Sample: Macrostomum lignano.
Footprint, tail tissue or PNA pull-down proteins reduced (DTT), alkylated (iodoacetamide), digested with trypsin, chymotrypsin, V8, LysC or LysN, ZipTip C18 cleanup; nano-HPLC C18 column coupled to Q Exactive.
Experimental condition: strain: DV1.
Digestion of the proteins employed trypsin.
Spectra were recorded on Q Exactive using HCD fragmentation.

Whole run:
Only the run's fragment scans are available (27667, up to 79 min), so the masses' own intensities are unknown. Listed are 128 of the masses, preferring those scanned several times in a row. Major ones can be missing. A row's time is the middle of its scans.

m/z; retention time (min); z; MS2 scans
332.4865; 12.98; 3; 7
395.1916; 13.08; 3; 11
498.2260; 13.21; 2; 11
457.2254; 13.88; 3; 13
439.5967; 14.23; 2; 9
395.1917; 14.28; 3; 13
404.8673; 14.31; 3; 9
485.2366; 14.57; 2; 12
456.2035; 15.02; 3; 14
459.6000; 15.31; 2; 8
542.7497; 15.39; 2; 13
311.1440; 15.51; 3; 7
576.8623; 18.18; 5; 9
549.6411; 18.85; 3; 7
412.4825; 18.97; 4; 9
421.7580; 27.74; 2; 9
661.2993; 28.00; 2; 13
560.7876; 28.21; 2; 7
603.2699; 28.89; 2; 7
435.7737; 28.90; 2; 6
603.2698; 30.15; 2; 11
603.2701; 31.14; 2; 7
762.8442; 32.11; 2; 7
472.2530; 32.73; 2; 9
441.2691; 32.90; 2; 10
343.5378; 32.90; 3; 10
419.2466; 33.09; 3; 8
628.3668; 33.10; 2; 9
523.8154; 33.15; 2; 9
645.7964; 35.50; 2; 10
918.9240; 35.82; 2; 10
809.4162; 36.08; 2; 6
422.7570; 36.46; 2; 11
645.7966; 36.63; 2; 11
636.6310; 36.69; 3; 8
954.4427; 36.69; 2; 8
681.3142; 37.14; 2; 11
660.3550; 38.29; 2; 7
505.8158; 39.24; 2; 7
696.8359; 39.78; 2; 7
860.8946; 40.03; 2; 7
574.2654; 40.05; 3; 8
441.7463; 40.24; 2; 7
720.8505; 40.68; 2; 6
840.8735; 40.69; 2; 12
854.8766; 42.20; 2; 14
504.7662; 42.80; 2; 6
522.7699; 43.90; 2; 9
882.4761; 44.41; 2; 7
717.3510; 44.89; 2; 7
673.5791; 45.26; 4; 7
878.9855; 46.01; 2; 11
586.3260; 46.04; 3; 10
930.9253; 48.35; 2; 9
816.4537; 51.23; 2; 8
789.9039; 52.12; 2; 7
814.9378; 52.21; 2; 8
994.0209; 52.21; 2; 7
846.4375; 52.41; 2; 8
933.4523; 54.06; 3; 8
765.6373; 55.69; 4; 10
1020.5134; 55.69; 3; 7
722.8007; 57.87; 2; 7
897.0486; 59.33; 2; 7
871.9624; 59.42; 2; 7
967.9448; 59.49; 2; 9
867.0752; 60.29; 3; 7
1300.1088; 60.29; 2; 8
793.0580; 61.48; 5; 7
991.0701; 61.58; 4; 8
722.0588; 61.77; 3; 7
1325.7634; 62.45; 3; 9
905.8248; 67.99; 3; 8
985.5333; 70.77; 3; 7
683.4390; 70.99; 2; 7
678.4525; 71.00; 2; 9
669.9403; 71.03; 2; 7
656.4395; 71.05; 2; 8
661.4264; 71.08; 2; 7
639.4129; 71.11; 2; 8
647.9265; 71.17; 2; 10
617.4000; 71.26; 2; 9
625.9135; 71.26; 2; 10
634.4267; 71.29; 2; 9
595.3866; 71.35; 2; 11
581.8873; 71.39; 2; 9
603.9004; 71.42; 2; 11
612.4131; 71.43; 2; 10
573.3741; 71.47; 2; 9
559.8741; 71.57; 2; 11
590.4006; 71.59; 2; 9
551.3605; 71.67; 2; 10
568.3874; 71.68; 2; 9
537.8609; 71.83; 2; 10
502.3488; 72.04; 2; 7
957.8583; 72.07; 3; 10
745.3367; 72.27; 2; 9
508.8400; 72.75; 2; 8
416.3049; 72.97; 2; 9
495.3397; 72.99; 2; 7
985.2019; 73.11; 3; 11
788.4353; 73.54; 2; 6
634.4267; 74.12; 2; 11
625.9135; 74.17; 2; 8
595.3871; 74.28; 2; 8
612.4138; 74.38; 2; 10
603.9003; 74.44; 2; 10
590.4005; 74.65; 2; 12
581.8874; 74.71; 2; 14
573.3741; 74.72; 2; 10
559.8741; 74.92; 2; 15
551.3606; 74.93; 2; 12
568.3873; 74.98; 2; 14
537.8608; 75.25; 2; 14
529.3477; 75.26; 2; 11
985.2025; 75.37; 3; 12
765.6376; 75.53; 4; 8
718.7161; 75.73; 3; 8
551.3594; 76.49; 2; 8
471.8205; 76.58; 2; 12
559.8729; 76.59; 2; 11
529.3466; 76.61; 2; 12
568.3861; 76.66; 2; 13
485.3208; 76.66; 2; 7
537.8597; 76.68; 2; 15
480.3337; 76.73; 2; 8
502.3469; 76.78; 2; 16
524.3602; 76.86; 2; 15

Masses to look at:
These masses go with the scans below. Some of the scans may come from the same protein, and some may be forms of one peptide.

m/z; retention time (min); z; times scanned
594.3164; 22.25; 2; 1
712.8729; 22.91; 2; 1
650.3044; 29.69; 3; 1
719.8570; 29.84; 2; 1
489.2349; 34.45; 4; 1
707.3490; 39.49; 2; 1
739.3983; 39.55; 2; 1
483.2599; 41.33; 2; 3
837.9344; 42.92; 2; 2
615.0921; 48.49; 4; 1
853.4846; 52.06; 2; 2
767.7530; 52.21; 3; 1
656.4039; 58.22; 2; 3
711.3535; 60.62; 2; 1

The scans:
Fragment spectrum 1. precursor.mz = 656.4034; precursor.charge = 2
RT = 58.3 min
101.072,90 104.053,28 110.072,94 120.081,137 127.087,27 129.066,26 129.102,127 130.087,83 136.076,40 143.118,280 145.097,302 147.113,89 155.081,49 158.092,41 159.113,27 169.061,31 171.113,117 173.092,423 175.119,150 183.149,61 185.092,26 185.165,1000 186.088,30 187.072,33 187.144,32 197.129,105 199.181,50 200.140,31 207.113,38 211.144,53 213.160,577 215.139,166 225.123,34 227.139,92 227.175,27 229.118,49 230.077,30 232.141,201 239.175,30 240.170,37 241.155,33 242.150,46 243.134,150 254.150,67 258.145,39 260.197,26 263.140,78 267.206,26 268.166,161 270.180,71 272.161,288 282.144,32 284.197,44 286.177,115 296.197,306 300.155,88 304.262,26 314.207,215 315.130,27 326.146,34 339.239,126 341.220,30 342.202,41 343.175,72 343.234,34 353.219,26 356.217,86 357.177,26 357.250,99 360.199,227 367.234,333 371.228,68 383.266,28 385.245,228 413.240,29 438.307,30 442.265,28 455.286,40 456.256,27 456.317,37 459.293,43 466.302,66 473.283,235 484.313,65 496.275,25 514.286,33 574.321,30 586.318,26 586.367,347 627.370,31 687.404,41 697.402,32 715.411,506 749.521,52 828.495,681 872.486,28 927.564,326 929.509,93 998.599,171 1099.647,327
Peak identities: y1+ +R 175.119 | y2+ +G 232.141 | y3+ +Q 360.199 | y4+ +L 473.283 | y5+ +L 586.367 | y6+ +E 715.411 | y7+ +I 828.495 | y8+ +V 927.564 | y9+ +A 998.599 | y10+ +T 1099.647 | b2+ +VL 213.160 | b3+ +T 314.207 | b4+ +A 385.245 | b5+ +V 484.313 | y1-NH3+ 158.092 | y3-NH3+ 343.175 | y4-NH3+ 456.256 | y6-H2O+ 697.402 | b3-H2O+ 296.197 | b4-H2O+ 367.234 | b5-H2O+ 466.302 | a2+ 185.165 | a4+ 357.250 | a5+ 456.317 | int AV-CO 143.118 | int TA-CO 145.097 | int TA-H2O 155.081 | int AV 171.113 | int TA 173.092 | int QG 186.088 | int LT-CO 187.144 | int LT-H2O 197.129 | int LL-CO 199.181 | int LT 215.139 | int IE-H2O 225.123 | int LL 227.175 | int LQ 242.150 | int IE 243.134 | int TAV-H2O 254.150 | int LTA-H2O 268.166 | int TAV 272.161 | int AVI 284.197 | int LTA 286.177 | int VIE 342.202 | int IEL 356.217 | int AVIE 413.240 | int VIEL 455.286 | imm(Q) 101.072
Proposed sequence: VLTAVIELLQGR, probability 0.99
From: Calmodulin (A0A1I8HMP7)

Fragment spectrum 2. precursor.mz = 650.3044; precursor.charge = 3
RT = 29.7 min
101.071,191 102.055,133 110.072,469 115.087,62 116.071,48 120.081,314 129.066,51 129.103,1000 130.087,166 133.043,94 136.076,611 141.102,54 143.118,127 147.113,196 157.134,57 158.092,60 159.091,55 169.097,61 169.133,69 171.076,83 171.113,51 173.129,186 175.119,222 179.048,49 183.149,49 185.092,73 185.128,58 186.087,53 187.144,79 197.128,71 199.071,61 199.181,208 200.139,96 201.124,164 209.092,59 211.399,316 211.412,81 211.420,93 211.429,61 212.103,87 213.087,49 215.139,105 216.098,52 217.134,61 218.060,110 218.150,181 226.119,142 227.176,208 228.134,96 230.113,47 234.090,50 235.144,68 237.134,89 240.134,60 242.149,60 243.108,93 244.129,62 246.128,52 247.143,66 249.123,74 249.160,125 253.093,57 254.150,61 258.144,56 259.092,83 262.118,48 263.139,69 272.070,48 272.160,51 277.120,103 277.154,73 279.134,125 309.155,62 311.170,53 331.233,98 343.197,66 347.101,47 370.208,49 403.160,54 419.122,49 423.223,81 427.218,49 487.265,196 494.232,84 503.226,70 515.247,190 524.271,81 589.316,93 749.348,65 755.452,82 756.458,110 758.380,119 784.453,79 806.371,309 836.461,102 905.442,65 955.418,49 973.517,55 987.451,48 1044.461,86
Peak identities: y1+ +K 147.113 | y2+ +A 218.150 | y3+ +L 331.233 | y5+ +EE 589.316 | y6+ +C(cam) 749.348 | y7+ +G 806.371 | y8+ +V 905.442 | b2+ +YL 277.154 | b9+ 1044.461 | y1-H2O+ 129.103 | y1-NH3+ 130.087 | y2-H2O+ 200.139 | y2-NH3+ 201.124 | b8-H2O+ 955.418 | a2+ 249.160 | int AVG 228.134 | int GC(cam)E 347.101 | int C(cam)EE 419.122 | imm(E) 102.055 | imm(H) 110.072 | imm(C(cam)) 133.043 | imm(Y) 136.076
Proposed sequence: YLVHDESEAVGC(cam)EELAK, probability 0.99
From: Calmodulin (A0A1I8HMP7)

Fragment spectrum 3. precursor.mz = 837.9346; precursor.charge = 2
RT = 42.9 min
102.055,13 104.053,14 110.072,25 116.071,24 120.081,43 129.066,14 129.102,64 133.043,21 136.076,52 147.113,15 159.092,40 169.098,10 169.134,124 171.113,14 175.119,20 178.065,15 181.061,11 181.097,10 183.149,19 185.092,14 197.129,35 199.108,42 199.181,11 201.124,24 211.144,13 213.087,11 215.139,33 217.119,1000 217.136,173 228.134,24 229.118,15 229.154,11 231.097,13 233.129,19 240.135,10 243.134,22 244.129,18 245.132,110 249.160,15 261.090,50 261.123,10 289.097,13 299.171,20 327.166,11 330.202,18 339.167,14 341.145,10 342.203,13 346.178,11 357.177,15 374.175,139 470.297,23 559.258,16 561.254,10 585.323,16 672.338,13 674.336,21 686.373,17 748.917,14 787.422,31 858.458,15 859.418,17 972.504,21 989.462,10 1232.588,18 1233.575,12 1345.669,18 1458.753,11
Peak identities: y2+ +PT 217.119 | y3+ +L 330.202 | b2+ +IM 245.132 | b3+ +E 374.175 | b6+ +INA 672.338 | b9+ +TTD 989.462 | b11+ +KD 1232.588 | b12+ +L 1345.669 | b13+ +L 1458.753 | y1-H2O+ 102.055 | y2-H2O+ 199.108 | a2+ 217.136 | a3+ 346.178 | int LP-CO 183.149 | int DL-CO 201.124 | int LP 211.144 | int EI-CO 215.139 | int IN 228.134 | int DL 229.118 | int EI 243.134 | int DK 244.129 | int ME 261.090 | int INA 299.171 | int EIN-H2O 339.167 | int DLL 342.203 | int EIN 357.177 | int KDLL 470.297 | imm(M) 104.053
Proposed sequence: IMEINATTDKDLLPT, probability 0.99
From: Calmodulin (A0A1I8HMP7)

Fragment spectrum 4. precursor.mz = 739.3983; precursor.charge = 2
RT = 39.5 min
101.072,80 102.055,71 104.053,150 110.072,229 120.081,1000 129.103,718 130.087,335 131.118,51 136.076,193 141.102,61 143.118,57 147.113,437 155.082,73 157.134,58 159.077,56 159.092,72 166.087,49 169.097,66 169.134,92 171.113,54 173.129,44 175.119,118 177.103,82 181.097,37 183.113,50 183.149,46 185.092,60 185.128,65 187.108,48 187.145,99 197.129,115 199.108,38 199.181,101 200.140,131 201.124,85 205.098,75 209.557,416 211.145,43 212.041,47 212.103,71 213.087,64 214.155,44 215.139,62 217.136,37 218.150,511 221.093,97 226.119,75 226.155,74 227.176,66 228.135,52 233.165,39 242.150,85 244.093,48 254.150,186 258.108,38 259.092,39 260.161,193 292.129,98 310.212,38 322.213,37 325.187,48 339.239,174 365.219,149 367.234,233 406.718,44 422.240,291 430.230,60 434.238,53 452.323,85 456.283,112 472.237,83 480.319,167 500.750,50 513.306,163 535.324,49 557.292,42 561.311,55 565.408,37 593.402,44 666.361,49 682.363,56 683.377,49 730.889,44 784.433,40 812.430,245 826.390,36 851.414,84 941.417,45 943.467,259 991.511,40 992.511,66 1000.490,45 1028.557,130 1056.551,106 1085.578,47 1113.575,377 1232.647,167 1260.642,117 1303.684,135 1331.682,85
Peak identities: y1+ +K 147.113 | y2+ +A 218.150 | y3+ +F 365.219 | y4+ +G 422.240 | y5+ +I 535.324 | y6+ +M 666.361 | y10++ 561.311 | b2+ +LQ 242.150 | b7+ 812.430 | b7++ 406.718 | b8+ +M 943.467 | b8++ 472.237 | b9+ +I 1056.551 | b10+ +G 1113.575 | b10++ 557.292 | b11+ +F 1260.642 | b12+ +A 1331.682 | y1-H2O+ 129.103 | y1-NH3+ 130.087 | y2-H2O+ 200.140 | y2-NH3+ 201.124 | a2+ 214.155 | a7+ 784.433 | a9+ 1028.557 | a10+ 1085.578 | a11+ 1232.647 | a12+ 1303.684 | precursor-NH3++ 730.889 | int GL-CO 143.118 | int GL 171.113 | int GF-CO 177.103 | int GF 205.098 | int QD 244.093 | imm(Q) 101.072 | imm(E) 102.055 | imm(M) 104.053 | imm(F) 120.081
Proposed sequence: LQDRGLEMIGFAK, probability 0.99
From: Calmodulin (A0A1I8HMP7)

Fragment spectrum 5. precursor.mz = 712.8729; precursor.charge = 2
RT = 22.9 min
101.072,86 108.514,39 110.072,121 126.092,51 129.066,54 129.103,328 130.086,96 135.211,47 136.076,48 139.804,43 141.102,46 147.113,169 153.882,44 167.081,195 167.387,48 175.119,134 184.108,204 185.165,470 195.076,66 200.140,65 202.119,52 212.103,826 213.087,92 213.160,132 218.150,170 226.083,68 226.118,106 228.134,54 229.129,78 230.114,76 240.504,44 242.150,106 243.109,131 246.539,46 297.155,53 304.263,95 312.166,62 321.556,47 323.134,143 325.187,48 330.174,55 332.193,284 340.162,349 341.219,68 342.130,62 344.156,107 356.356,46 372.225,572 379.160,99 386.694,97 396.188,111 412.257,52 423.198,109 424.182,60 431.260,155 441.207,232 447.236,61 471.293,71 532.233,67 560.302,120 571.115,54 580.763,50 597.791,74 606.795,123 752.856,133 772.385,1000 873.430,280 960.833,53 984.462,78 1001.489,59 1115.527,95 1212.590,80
Peak identities: y1+ +K 147.113 | y2+ +A 218.150 | y3+ +N 332.193 | y4+ +V 431.260 | y5+ +E 560.302 | y7+ +PD 772.385 | y7++ 386.694 | y8+ +T 873.430 | y9+ +Q 1001.489 | y10+ +N 1115.527 | y11+ +P 1212.590 | y11++ 606.795 | b2+ +IV 213.160 | y1-H2O+ 129.103 | y1-NH3+ 130.086 | y2-H2O+ 200.140 | y9-NH3+ 984.462 | y11-H2O++ 597.791 | a2+ 185.165 | int PNQ 340.162 | int PDE 342.130 | int NQT 344.156 | int PNQT 441.207 | imm(Q) 101.072
Proposed sequence: IVPNQTPDEVNAK, probability 0.99
From: Peptidase M20 dimerisation domain-containing protein (BOX15_Mlig019582g7, A0A267GHE5)

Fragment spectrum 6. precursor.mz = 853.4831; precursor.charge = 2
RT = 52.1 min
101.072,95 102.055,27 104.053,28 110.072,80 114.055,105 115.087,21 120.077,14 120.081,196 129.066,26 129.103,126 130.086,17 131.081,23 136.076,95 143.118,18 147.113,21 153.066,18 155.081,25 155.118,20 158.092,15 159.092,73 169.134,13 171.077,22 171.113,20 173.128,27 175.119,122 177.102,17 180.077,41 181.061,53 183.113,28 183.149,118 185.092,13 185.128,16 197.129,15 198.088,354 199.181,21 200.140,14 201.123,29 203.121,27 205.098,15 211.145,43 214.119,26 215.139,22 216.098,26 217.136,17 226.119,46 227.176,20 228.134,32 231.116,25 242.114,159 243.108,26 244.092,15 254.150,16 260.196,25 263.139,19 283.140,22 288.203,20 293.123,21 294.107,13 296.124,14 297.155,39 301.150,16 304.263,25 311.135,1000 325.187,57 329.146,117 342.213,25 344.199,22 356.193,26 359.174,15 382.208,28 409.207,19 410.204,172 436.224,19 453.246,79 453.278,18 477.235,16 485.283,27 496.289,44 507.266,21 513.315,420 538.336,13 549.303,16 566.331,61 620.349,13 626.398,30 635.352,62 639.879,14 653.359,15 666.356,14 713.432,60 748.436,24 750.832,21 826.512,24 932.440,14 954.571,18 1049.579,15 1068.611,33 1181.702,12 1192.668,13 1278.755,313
Peak identities: y1+ +R 175.119 | y2+ +L 288.203 | y4+ +PQ 513.315 | y5+ +I 626.398 | y6+ +S 713.432 | y7+ +L 826.512 | y8+ +Q 954.571 | y9+ +N 1068.611 | y10+ +I 1181.702 | y11+ +P 1278.755 | y11++ 639.879 | b1+ +(ac)-A 114.055 | b2+ +Q 242.114 | b3+ +S 329.146 | y1-NH3+ 158.092 | y4-NH3+ 496.289 | b3-H2O+ 311.135 | b4-H2O+ 410.204 | a2+ 214.119 | a3+ 301.150 | int VP-CO 169.134 | int LS-CO 173.128 | int LS-H2O 183.113 | int PI-CO 183.149 | int VP 197.129 | int QS-H2O 198.088 | int IN-CO 200.140 | int LS 201.123 | int PI 211.145 | int QS 216.098 | int PQ 226.119 | int IN 228.134 | int NQ 243.108 | int PIN 325.187 | int INQ 356.193 | int PINQ 453.246 | int PINQL 566.331 | int PINQLS 653.359 | imm(Q) 101.072
Proposed sequence: (ac)-AQSVPINQLSIPQLR, probability 0.99
From: Prefoldin subunit 5 (BOX15_Mlig032548g1, A0A267FW93)

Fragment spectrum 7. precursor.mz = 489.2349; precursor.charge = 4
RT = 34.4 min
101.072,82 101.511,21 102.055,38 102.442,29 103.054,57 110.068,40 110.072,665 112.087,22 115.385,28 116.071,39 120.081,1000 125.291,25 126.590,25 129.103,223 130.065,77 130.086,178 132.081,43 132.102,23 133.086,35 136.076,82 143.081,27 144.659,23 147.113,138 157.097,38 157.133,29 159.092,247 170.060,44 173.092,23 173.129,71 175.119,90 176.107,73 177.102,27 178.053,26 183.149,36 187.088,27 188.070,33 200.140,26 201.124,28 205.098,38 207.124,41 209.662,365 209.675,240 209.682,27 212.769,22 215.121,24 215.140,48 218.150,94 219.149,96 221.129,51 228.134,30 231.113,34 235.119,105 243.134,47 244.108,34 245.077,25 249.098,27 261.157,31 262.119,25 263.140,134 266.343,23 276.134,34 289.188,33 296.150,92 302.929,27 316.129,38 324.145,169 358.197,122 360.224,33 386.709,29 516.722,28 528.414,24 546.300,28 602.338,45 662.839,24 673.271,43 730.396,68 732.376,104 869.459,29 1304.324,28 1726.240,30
Peak identities: y1+ +K 147.113 | y2+ +A 218.150 | y3+ +A 289.188 | y4+ +A 360.224 | y7++ +HFQ 386.709 | y8+ +P 869.459 | b2+ +HW 324.145 | b5+ +FSD 673.271 | y1-H2O+ 129.103 | y1-NH3+ 130.086 | y2-H2O+ 200.140 | y2-NH3+ 201.124 | a2+ 296.150 | int AA 143.081 | int HP-CO 207.124 | int HP 235.119 | int FQ 276.134 | imm(Q) 101.072 | imm(H) 110.072 | imm(F) 120.081 | imm(W) 159.092
Proposed sequence: HWFSDFQHPHFQAAAK, probability 0.95
From: Peptidase M20 dimerisation domain-containing protein (BOX15_Mlig019582g7, A0A267GHE5)

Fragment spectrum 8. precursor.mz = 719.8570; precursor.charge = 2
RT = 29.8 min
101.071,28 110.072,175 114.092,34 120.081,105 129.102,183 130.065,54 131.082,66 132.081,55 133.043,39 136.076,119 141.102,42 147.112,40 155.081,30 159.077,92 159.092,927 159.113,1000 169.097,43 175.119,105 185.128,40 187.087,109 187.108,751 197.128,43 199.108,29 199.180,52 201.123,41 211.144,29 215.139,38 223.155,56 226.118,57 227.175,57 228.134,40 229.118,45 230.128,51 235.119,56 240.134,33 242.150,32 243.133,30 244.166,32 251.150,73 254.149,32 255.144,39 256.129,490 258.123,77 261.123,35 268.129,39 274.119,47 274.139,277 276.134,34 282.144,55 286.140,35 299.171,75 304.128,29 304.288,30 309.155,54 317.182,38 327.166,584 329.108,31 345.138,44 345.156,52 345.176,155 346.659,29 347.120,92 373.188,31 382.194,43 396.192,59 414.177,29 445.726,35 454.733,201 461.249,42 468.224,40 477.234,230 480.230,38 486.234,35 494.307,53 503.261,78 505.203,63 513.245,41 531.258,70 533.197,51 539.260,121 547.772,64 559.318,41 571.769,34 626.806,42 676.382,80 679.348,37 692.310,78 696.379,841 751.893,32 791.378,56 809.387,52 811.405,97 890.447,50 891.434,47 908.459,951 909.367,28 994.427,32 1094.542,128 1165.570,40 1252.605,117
Peak identities: y5+ 559.318 | y6+ +H 696.379 | y7+ +D 811.405 | y8+ +P 908.459 | y8++ 454.733 | y9+ +W 1094.542 | y9++ 547.772 | y10+ +A 1165.570 | y11+ +S 1252.605 | y11++ 626.806 | b2+ +SV 187.108 | b3+ +S 274.139 | b4+ +A 345.176 | b5+ +W 531.258 | y6-NH3+ 679.348 | y8-H2O+ 890.447 | y8-NH3+ 891.434 | y8-H2O++ 445.726 | y9-NH3++ 539.260 | b2-H2O+ 169.097 | b3-H2O+ 256.129 | b4-H2O+ 327.166 | b5-H2O+ 513.245 | a2+ 159.113 | a4+ 317.182 | a5+ 503.261 | int SA-CO 131.082 | int SA 159.077 | int EV-CO 201.123 | int EV 229.118 | int AW-CO 230.128 | int AW 258.123 | int GEV-H2O 268.129 | int GEV 286.140 | int SAW 345.156 | int HRGE 480.230 | int PDHRGE 692.310 | imm(H) 110.072 | imm(W) 159.092
Proposed sequence: SVSAWPDHRGEVV, probability 0.99
From: Peptidase M20 dimerisation domain-containing protein (BOX15_Mlig019582g7, A0A267GHE5)

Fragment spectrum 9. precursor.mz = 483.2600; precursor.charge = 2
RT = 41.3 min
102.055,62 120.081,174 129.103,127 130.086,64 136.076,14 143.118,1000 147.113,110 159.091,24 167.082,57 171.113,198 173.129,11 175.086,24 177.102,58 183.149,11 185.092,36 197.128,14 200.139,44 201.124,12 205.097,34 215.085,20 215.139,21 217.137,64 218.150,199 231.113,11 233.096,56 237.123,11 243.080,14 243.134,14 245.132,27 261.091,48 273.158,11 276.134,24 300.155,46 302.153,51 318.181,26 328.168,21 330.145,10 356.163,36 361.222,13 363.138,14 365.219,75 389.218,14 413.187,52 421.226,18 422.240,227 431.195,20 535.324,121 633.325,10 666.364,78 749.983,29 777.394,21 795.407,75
Against scan 4, the neutral mass is about 512.28 Da lighter. Shared peaks include scan 4's y1+, y2+, y3+, y4+, y5+ and y6+. Shifted by that mass: scan 4's b7+ to 300.155 (b3+ here), b8+ to 431.195 (b4+ here).
Peak identities: y1+ +K 147.113 | y2+ +A 218.150 | y3+ +F 365.219 | y4+ +G 422.240 | y5+ +I 535.324 | y6+ +M 666.364 | y7+ +E 795.407 | b2+ +GL 171.113 | b3+ +E 300.155 | b4+ +M 431.195 | y1-H2O+ 129.103 | y1-NH3+ 130.086 | y2-H2O+ 200.139 | y2-NH3+ 201.124 | y7-H2O+ 777.394 | b4-H2O+ 413.187 | a2+ 143.118 | int GF-CO 177.102 | int GF 205.097 | int LE-CO 215.139 | int MI-CO 217.137 | int EM-CO 233.096 | int EM-H2O 243.080 | int LE 243.134 | int MI 245.132 | int EM 261.091 | int GFA 276.134 | int MIG 302.153 | int IGF 318.181 | int IGFA 389.218 | imm(E) 102.055 | imm(F) 120.081
Proposed sequence: GLEMIGFAK, probability 0.99
From: Calmodulin (A0A1I8HMP7)

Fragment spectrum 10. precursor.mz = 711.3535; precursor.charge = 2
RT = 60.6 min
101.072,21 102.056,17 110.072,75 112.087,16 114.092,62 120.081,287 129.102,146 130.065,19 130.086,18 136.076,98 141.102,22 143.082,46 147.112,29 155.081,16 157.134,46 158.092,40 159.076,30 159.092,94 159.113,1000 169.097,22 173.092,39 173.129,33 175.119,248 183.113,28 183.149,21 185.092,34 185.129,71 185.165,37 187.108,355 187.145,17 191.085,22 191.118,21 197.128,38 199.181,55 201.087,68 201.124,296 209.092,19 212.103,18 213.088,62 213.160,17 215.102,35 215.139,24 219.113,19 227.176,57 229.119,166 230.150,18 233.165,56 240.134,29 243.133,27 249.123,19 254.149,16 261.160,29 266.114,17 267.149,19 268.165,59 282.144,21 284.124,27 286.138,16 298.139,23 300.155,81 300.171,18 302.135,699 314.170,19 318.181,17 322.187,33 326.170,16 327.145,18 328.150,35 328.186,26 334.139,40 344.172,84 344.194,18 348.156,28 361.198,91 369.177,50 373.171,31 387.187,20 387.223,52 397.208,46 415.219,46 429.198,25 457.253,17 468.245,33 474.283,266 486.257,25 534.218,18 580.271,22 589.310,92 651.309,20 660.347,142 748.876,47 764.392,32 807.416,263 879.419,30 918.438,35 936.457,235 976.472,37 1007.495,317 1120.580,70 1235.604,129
Peak identities: y1+ +R 175.119 | y2+ +W 361.198 | y3+ +L 474.283 | y4+ +D 589.310 | y5+ +A 660.347 | y6+ +F 807.416 | y7+ +E 936.457 | y8+ +A 1007.495 | y9+ +L 1120.580 | y10+ +D 1235.604 | b2+ +SV 187.108 | b3+ +D 302.135 | b4+ +L 415.219 | b5+ +A 486.257 | y1-NH3+ 158.092 | y2-NH3+ 344.172 | y3-NH3+ 457.253 | b2-H2O+ 169.097 | b3-H2O+ 284.124 | b4-H2O+ 397.208 | b5-H2O+ 468.245 | a2+ 159.113 | a4+ 387.223 | int LA-CO 157.134 | int AE-CO 173.092 | int LA 185.129 | int FA-CO 191.118 | int AE 201.087 | int DL-CO 201.124 | int VD 215.102 | int FA 219.113 | int DL 229.119 | int DLA 300.155 | int LW 300.171 | int LAE 314.170 | int VDL 328.186 | int FAD 334.139 | int AEF 348.156 | int DLAE 429.198 | imm(E) 102.056 | imm(R-NH3) 112.087 | imm(F) 120.081 | imm(W) 159.092
Proposed sequence: SVDLAEFADLWR, probability 0.99
From: Calmodulin (A0A1I8HMP7)

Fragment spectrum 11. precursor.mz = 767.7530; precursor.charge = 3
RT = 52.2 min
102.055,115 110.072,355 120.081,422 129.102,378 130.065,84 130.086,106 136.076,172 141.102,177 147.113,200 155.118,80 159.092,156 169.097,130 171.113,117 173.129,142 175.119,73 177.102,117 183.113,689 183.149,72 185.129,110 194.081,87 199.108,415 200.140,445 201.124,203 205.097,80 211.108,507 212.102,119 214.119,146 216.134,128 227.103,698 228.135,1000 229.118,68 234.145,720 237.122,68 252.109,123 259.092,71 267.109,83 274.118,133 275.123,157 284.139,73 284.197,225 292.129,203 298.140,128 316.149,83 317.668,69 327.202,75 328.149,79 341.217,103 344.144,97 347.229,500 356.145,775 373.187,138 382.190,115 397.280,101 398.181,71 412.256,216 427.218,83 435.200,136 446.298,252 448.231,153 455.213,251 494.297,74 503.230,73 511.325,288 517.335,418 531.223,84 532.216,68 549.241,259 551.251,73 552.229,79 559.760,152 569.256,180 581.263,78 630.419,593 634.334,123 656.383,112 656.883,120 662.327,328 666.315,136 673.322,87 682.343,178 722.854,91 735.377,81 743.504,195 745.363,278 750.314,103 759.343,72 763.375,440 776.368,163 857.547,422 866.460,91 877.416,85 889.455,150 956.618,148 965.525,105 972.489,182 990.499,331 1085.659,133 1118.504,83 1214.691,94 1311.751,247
Peak identities: y1+ +K 147.113 | y2+ +S 234.145 | y3+ +I 347.229 | y4+ +V 446.298 | y5+ +A 517.335 | y6+ +L 630.419 | y7+ +I 743.504 | y8+ +N 857.547 | y9+ +V 956.618 | y10+ +E 1085.659 | y11+ +E 1214.691 | y12+ +P 1311.751 | y12++ 656.383 | b2+ +LN 228.135 | b6+ 662.327 | b7+ +N 776.368 | b8+ +L 889.455 | b9+ +T 990.499 | b12++ +PEE 673.322 | b13++ +V 722.854 | y1-H2O+ 129.102 | y1-NH3+ 130.086 | y2-H2O+ 216.134 | b2-NH3+ 211.108 | b7-NH3+ 759.343 | b9-H2O+ 972.489 | a2+ 200.140 | a6+ 634.334 | int PA-CO 141.102 | int PA 169.097 | int AV 171.113 | int IS-CO 173.129 | int IS-H2O 183.113 | int LA 185.129 | int TP 199.108 | int IS 201.124 | int NP 212.102 | int VN 214.119 | int PE 227.103 | int EV 229.118 | int HN 252.109 | int EE 259.092 | int EH 267.109 | int LAV 284.197 | int PAE 298.140 | int VNI 327.202 | int TPE 328.149 | int NIL 341.217 | int PEE 356.145 | int ILAV 397.280 | int NILA 412.256 | int PAEH 435.200 | int PEEV 455.213 | int PAEHN 549.241 | int PEEVN 569.256 | int PEEVNI 682.343 | imm(E) 102.055 | imm(H) 110.072 | y12++ 13C 656.883
Proposed sequence: LNPAEHNLTPEEVNILAVISK, probability 0.99
From: Calmodulin (A0A1I8HMP7)

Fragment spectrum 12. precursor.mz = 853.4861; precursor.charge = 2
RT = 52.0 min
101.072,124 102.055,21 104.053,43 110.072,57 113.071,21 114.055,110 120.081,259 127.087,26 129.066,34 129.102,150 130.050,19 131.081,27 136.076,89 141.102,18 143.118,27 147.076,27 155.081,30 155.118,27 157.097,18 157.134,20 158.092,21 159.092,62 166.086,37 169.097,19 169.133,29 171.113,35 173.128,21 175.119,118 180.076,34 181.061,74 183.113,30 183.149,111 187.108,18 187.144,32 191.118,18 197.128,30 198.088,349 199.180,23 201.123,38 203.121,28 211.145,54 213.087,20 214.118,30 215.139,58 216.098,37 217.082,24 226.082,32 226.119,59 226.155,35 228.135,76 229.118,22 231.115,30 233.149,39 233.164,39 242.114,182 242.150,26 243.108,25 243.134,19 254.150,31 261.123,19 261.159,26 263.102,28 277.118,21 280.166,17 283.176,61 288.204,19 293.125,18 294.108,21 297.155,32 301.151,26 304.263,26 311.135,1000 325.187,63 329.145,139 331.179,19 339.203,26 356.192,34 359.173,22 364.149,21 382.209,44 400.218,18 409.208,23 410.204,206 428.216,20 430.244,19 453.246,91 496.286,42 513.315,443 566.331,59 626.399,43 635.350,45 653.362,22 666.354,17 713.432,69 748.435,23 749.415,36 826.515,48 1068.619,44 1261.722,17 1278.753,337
The same precursor as scan 6 and at about the same time. Recurring here: that scan's y1+, y2+, y4+, y5+, y6+, y7+, y9+ and y11+.
Peak identities: y1+ +R 175.119 | y2+ +L 288.204 | y4+ +PQ 513.315 | y5+ +I 626.399 | y6+ +S 713.432 | y7+ +L 826.515 | y9+ +NQ 1068.619 | y11+ +PI 1278.753 | b1+ +(ac)-A 114.055 | b2+ +Q 242.114 | b3+ +S 329.145 | b4+ +V 428.216 | y1-NH3+ 158.092 | y4-NH3+ 496.286 | y11-NH3+ 1261.722 | b3-H2O+ 311.135 | b4-H2O+ 410.204 | a2+ 214.118 | a3+ 301.151 | a4+ 400.218 | int SV-H2O 169.097 | int VP-CO 169.133 | int LS-CO 173.128 | int LS-H2O 183.113 | int PI-CO 183.149 | int SV 187.108 | int VP 197.128 | int QS-H2O 198.088 | int LS 201.123 | int PI 211.145 | int QS 216.098 | int PQ 226.119 | int IN 228.135 | int QL 242.150 | int NQ 243.108 | int PIN 325.187 | int IPQ 339.203 | int INQ 356.192 | int PINQ 453.246 | int PINQL 566.331 | int PINQLS 653.362 | imm(Q) 101.072
Proposed sequence: (ac)-AQSVPINQLSIPQLR, probability 0.99
From: Prefoldin subunit 5 (BOX15_Mlig032548g1, A0A267FW93)

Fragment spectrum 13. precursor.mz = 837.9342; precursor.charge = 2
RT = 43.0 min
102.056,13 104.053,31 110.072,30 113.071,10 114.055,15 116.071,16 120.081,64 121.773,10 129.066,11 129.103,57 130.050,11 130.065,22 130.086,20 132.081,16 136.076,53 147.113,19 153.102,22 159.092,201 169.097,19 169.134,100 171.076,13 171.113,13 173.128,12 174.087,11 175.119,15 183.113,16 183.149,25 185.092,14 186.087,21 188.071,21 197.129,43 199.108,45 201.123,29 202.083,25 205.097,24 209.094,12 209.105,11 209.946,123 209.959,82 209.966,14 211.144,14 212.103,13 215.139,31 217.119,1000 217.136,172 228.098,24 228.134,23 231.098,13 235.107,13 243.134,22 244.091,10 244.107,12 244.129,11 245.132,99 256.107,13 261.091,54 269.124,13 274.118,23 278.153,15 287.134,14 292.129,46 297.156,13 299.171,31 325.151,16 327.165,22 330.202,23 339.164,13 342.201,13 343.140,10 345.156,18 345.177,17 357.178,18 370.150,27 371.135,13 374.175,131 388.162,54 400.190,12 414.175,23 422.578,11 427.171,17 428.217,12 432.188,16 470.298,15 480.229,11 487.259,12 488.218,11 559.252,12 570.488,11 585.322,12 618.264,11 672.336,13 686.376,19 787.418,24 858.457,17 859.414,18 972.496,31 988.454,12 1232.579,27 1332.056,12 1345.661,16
The same precursor as scan 3 and at about the same time. Shared peaks include scan 3's b2+, b3+, b6+, b11+, b12+, y2+ and y3+.
Peak identities: y2+ +PT 217.119 | y3+ +L 330.202 | b2+ +IM 245.132 | b3+ +E 374.175 | b4+ +I 487.259 | b6+ +NA 672.336 | b11+ 1232.579 | b12+ +L 1345.661 | y1-H2O+ 102.056 | y2-H2O+ 199.108 | a2+ 217.136 | int LP-CO 183.149 | int NA 186.087 | int LP 211.144 | int EI-CO 215.139 | int IN 228.134 | int EI 243.134 | int DK 244.129 | int ME 261.091 | int NAT-H2O 269.124 | int NAT 287.134 | int INA 299.171 | int TDK-H2O 327.165 | int EIN-H2O 339.164 | int DLL 342.201 | int TDK 345.177 | int EIN 357.178 | int EINA 428.217 | int KDLL 470.298 | int MEIN 488.218 | imm(M) 104.053
Proposed sequence: IMEINATTDKDLLPT, probability 0.99
From: Calmodulin (A0A1I8HMP7)

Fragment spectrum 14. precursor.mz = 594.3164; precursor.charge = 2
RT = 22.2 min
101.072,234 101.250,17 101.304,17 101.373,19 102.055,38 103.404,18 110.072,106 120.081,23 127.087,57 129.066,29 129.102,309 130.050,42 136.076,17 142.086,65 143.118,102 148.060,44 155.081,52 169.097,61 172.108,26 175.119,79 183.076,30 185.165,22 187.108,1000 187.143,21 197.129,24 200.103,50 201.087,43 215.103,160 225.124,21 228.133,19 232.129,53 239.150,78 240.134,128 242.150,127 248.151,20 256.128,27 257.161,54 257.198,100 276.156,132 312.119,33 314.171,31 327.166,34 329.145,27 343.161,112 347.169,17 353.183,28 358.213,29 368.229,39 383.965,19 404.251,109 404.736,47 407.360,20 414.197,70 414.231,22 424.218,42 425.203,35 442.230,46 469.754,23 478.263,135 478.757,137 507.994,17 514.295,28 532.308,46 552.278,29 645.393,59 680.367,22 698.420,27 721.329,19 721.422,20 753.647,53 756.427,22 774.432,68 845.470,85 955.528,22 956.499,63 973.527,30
Peak identities: y1+ +E 148.060 | y2+ +K 276.156 | y3+ +K 404.251 | y4+ +Q 532.308 | y5+ +L 645.393 | y6+ +E 774.432 | y7+ +A 845.470 | y8+ +Q 973.527 | b2+ +DV 215.103 | b3+ +Q 343.161 | b4+ +A 414.197 | y1-H2O+ 130.050 | y4-H2O+ 514.295 | y6-H2O+ 756.427 | y7-H2O++ 414.231 | y8-H2O+ 955.528 | y8-NH3+ 956.499 | y8-H2O++ 478.263 | y8-NH3++ 478.757 | a2+ 187.108 | int QA-CO 172.108 | int AE-H2O 183.076 | int QA 200.103 | int AE 201.087 | int VQ 228.133 | int LQ 242.150 | int QK 257.161 | int KK 257.198 | int AEL 314.171 | int QAE 329.145 | int QAEL 442.230 | imm(Q) 101.072 | imm(E) 102.055
Proposed sequence: DVQAELQKKE, probability 0.99
From: a variant or close relative of Calmodulin (A0A1I8HMP7)

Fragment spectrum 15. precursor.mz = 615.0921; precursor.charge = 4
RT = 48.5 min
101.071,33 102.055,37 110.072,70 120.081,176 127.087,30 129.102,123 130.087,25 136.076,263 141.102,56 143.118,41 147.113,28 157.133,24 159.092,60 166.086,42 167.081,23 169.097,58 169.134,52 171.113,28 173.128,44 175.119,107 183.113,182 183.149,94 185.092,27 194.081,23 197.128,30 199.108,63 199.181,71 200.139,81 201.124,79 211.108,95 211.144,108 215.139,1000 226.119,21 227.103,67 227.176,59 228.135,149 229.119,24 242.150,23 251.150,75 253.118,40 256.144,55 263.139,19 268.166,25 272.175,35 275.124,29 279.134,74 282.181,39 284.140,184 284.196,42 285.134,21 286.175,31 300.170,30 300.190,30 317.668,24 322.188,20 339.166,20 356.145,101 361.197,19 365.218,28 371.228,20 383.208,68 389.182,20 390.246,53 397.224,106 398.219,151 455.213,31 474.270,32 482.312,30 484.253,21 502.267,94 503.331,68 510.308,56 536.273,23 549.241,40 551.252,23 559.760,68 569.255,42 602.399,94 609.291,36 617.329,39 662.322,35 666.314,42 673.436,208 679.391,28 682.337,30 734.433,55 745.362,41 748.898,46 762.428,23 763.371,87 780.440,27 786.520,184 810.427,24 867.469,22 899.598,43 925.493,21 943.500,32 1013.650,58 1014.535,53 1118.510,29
Against scan 11, the neutral mass is about 156.10 Da heavier. The peaks in common include scan 11's b2+ and b6+. Shifted by that mass: that scan's y2+ to 390.246 (y3+ here), y3+ to 503.331 (y4+ here), y4+ to 602.399 (y5+ here), y5+ to 673.436 (y6+ here), y6+ to 786.520 (y7+ here).
Peak identities: y1+ +R 175.119 | y3+ +SK 390.246 | y4+ +I 503.331 | y5+ +V 602.399 | y6+ +A 673.436 | y7+ +L 786.520 | y8+ +I 899.598 | y9+ +N 1013.650 | y13++ 734.433 | b2+ +LN 228.135 | b6+ 662.322 | b2-NH3+ 211.108 | a2+ 200.139 | imm(E) 102.055 | imm(H) 110.072
Proposed sequence: LNPAEHNLTPEEVNILAVISKR, probability 0.99
From: Calmodulin (A0A1I8HMP7)

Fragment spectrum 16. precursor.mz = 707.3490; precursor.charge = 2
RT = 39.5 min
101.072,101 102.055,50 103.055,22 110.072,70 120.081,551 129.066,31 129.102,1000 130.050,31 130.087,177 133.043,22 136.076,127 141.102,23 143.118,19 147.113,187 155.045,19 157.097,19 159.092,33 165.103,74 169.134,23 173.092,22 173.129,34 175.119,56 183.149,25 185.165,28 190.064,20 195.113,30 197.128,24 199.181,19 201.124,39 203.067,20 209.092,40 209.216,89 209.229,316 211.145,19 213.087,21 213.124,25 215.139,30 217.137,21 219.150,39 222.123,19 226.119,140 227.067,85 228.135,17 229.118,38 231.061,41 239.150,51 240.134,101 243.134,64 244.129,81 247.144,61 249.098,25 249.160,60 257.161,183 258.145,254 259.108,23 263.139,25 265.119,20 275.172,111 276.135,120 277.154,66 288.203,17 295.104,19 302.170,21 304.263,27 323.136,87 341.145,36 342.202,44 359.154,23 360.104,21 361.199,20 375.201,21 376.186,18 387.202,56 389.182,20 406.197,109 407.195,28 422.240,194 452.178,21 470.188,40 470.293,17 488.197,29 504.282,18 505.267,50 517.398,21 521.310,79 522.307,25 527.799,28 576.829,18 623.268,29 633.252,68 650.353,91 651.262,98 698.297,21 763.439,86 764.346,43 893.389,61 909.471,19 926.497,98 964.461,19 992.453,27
Peak identities: y1+ +K 147.113 | y2+ +Q 275.172 | y3+ +F 422.240 | y4+ +V 521.310 | y5+ +E 650.353 | y6+ +I 763.439 | y7+ +Y 926.497 | y8++ +K 527.799 | b1+ +(ac)-S 130.050 | b3+ +DD 360.104 | b4+ +K 488.197 | b5+ +Y 651.262 | b6+ +I 764.346 | b7+ +E 893.389 | b8+ +V 992.453 | y1-H2O+ 129.102 | y1-NH3+ 130.087 | y2-H2O+ 257.161 | y2-NH3+ 258.145 | y4-NH3+ 504.282 | y7-NH3+ 909.471 | b2-H2O+ 227.067 | b4-H2O+ 470.188 | b5-H2O+ 633.252 | a1+ 102.055 | a5+ 623.268 | a8+ 964.461 | int IEV 342.202 | int DDK 359.154 | int VFQ 375.201 | int EVF 376.186 | int YIE 406.197 | int DKY 407.195 | int YIEV 505.267 | imm(Q) 101.072 | imm(F) 120.081 | imm(Y) 136.076
Proposed sequence: (ac)-SDDKYIEVFQK, probability 0.99
From: Calmodulin (A0A1I8HMP7)

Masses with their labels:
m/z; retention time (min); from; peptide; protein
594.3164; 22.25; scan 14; DVQAELQKKE; a variant or close relative of Calmodulin (A0A1I8HMP7)
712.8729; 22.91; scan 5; IVPNQTPDEVNAK; Peptidase M20 dimerisation domain-containing protein (A0A267GHE5)
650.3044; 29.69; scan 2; YLVHDESEAVGC(cam)EELAK; Calmodulin (A0A1I8HMP7)
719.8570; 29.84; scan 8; SVSAWPDHRGEVV; Peptidase M20 dimerisation domain-containing protein (A0A267GHE5)
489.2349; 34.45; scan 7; HWFSDFQHPHFQAAAK; Peptidase M20 dimerisation domain-containing protein (A0A267GHE5)
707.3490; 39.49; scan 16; (ac)-SDDKYIEVFQK; Calmodulin (A0A1I8HMP7)
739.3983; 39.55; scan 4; LQDRGLEMIGFAK; Calmodulin (A0A1I8HMP7)
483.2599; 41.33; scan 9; GLEMIGFAK; Calmodulin (A0A1I8HMP7)
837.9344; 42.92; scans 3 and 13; IMEINATTDKDLLPT; Calmodulin (A0A1I8HMP7)
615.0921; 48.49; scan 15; LNPAEHNLTPEEVNILAVISKR; Calmodulin (A0A1I8HMP7)
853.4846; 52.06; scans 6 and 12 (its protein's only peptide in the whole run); (ac)-AQSVPINQLSIPQLR; Prefoldin subunit 5 (A0A267FW93) (rests on one peptide)
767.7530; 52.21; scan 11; LNPAEHNLTPEEVNILAVISK; Calmodulin (A0A1I8HMP7)
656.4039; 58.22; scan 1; VLTAVIELLQGR; Calmodulin (A0A1I8HMP7)
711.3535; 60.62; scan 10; SVDLAEFADLWR; Calmodulin (A0A1I8HMP7)

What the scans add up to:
- Scans 1, 2, 3, 4, 9, 10, 11, 13, 14, 15 and 16: 10 peptides of Calmodulin (A0A1I8HMP7) or of its close relatives.
- Scans 5, 7 and 8: 3 peptides of Peptidase M20 dimerisation domain-containing protein (BOX15_Mlig019582g7, A0A267GHE5). These scans cover residues 39-51, 356-368 and 396-411 of its 485 residues.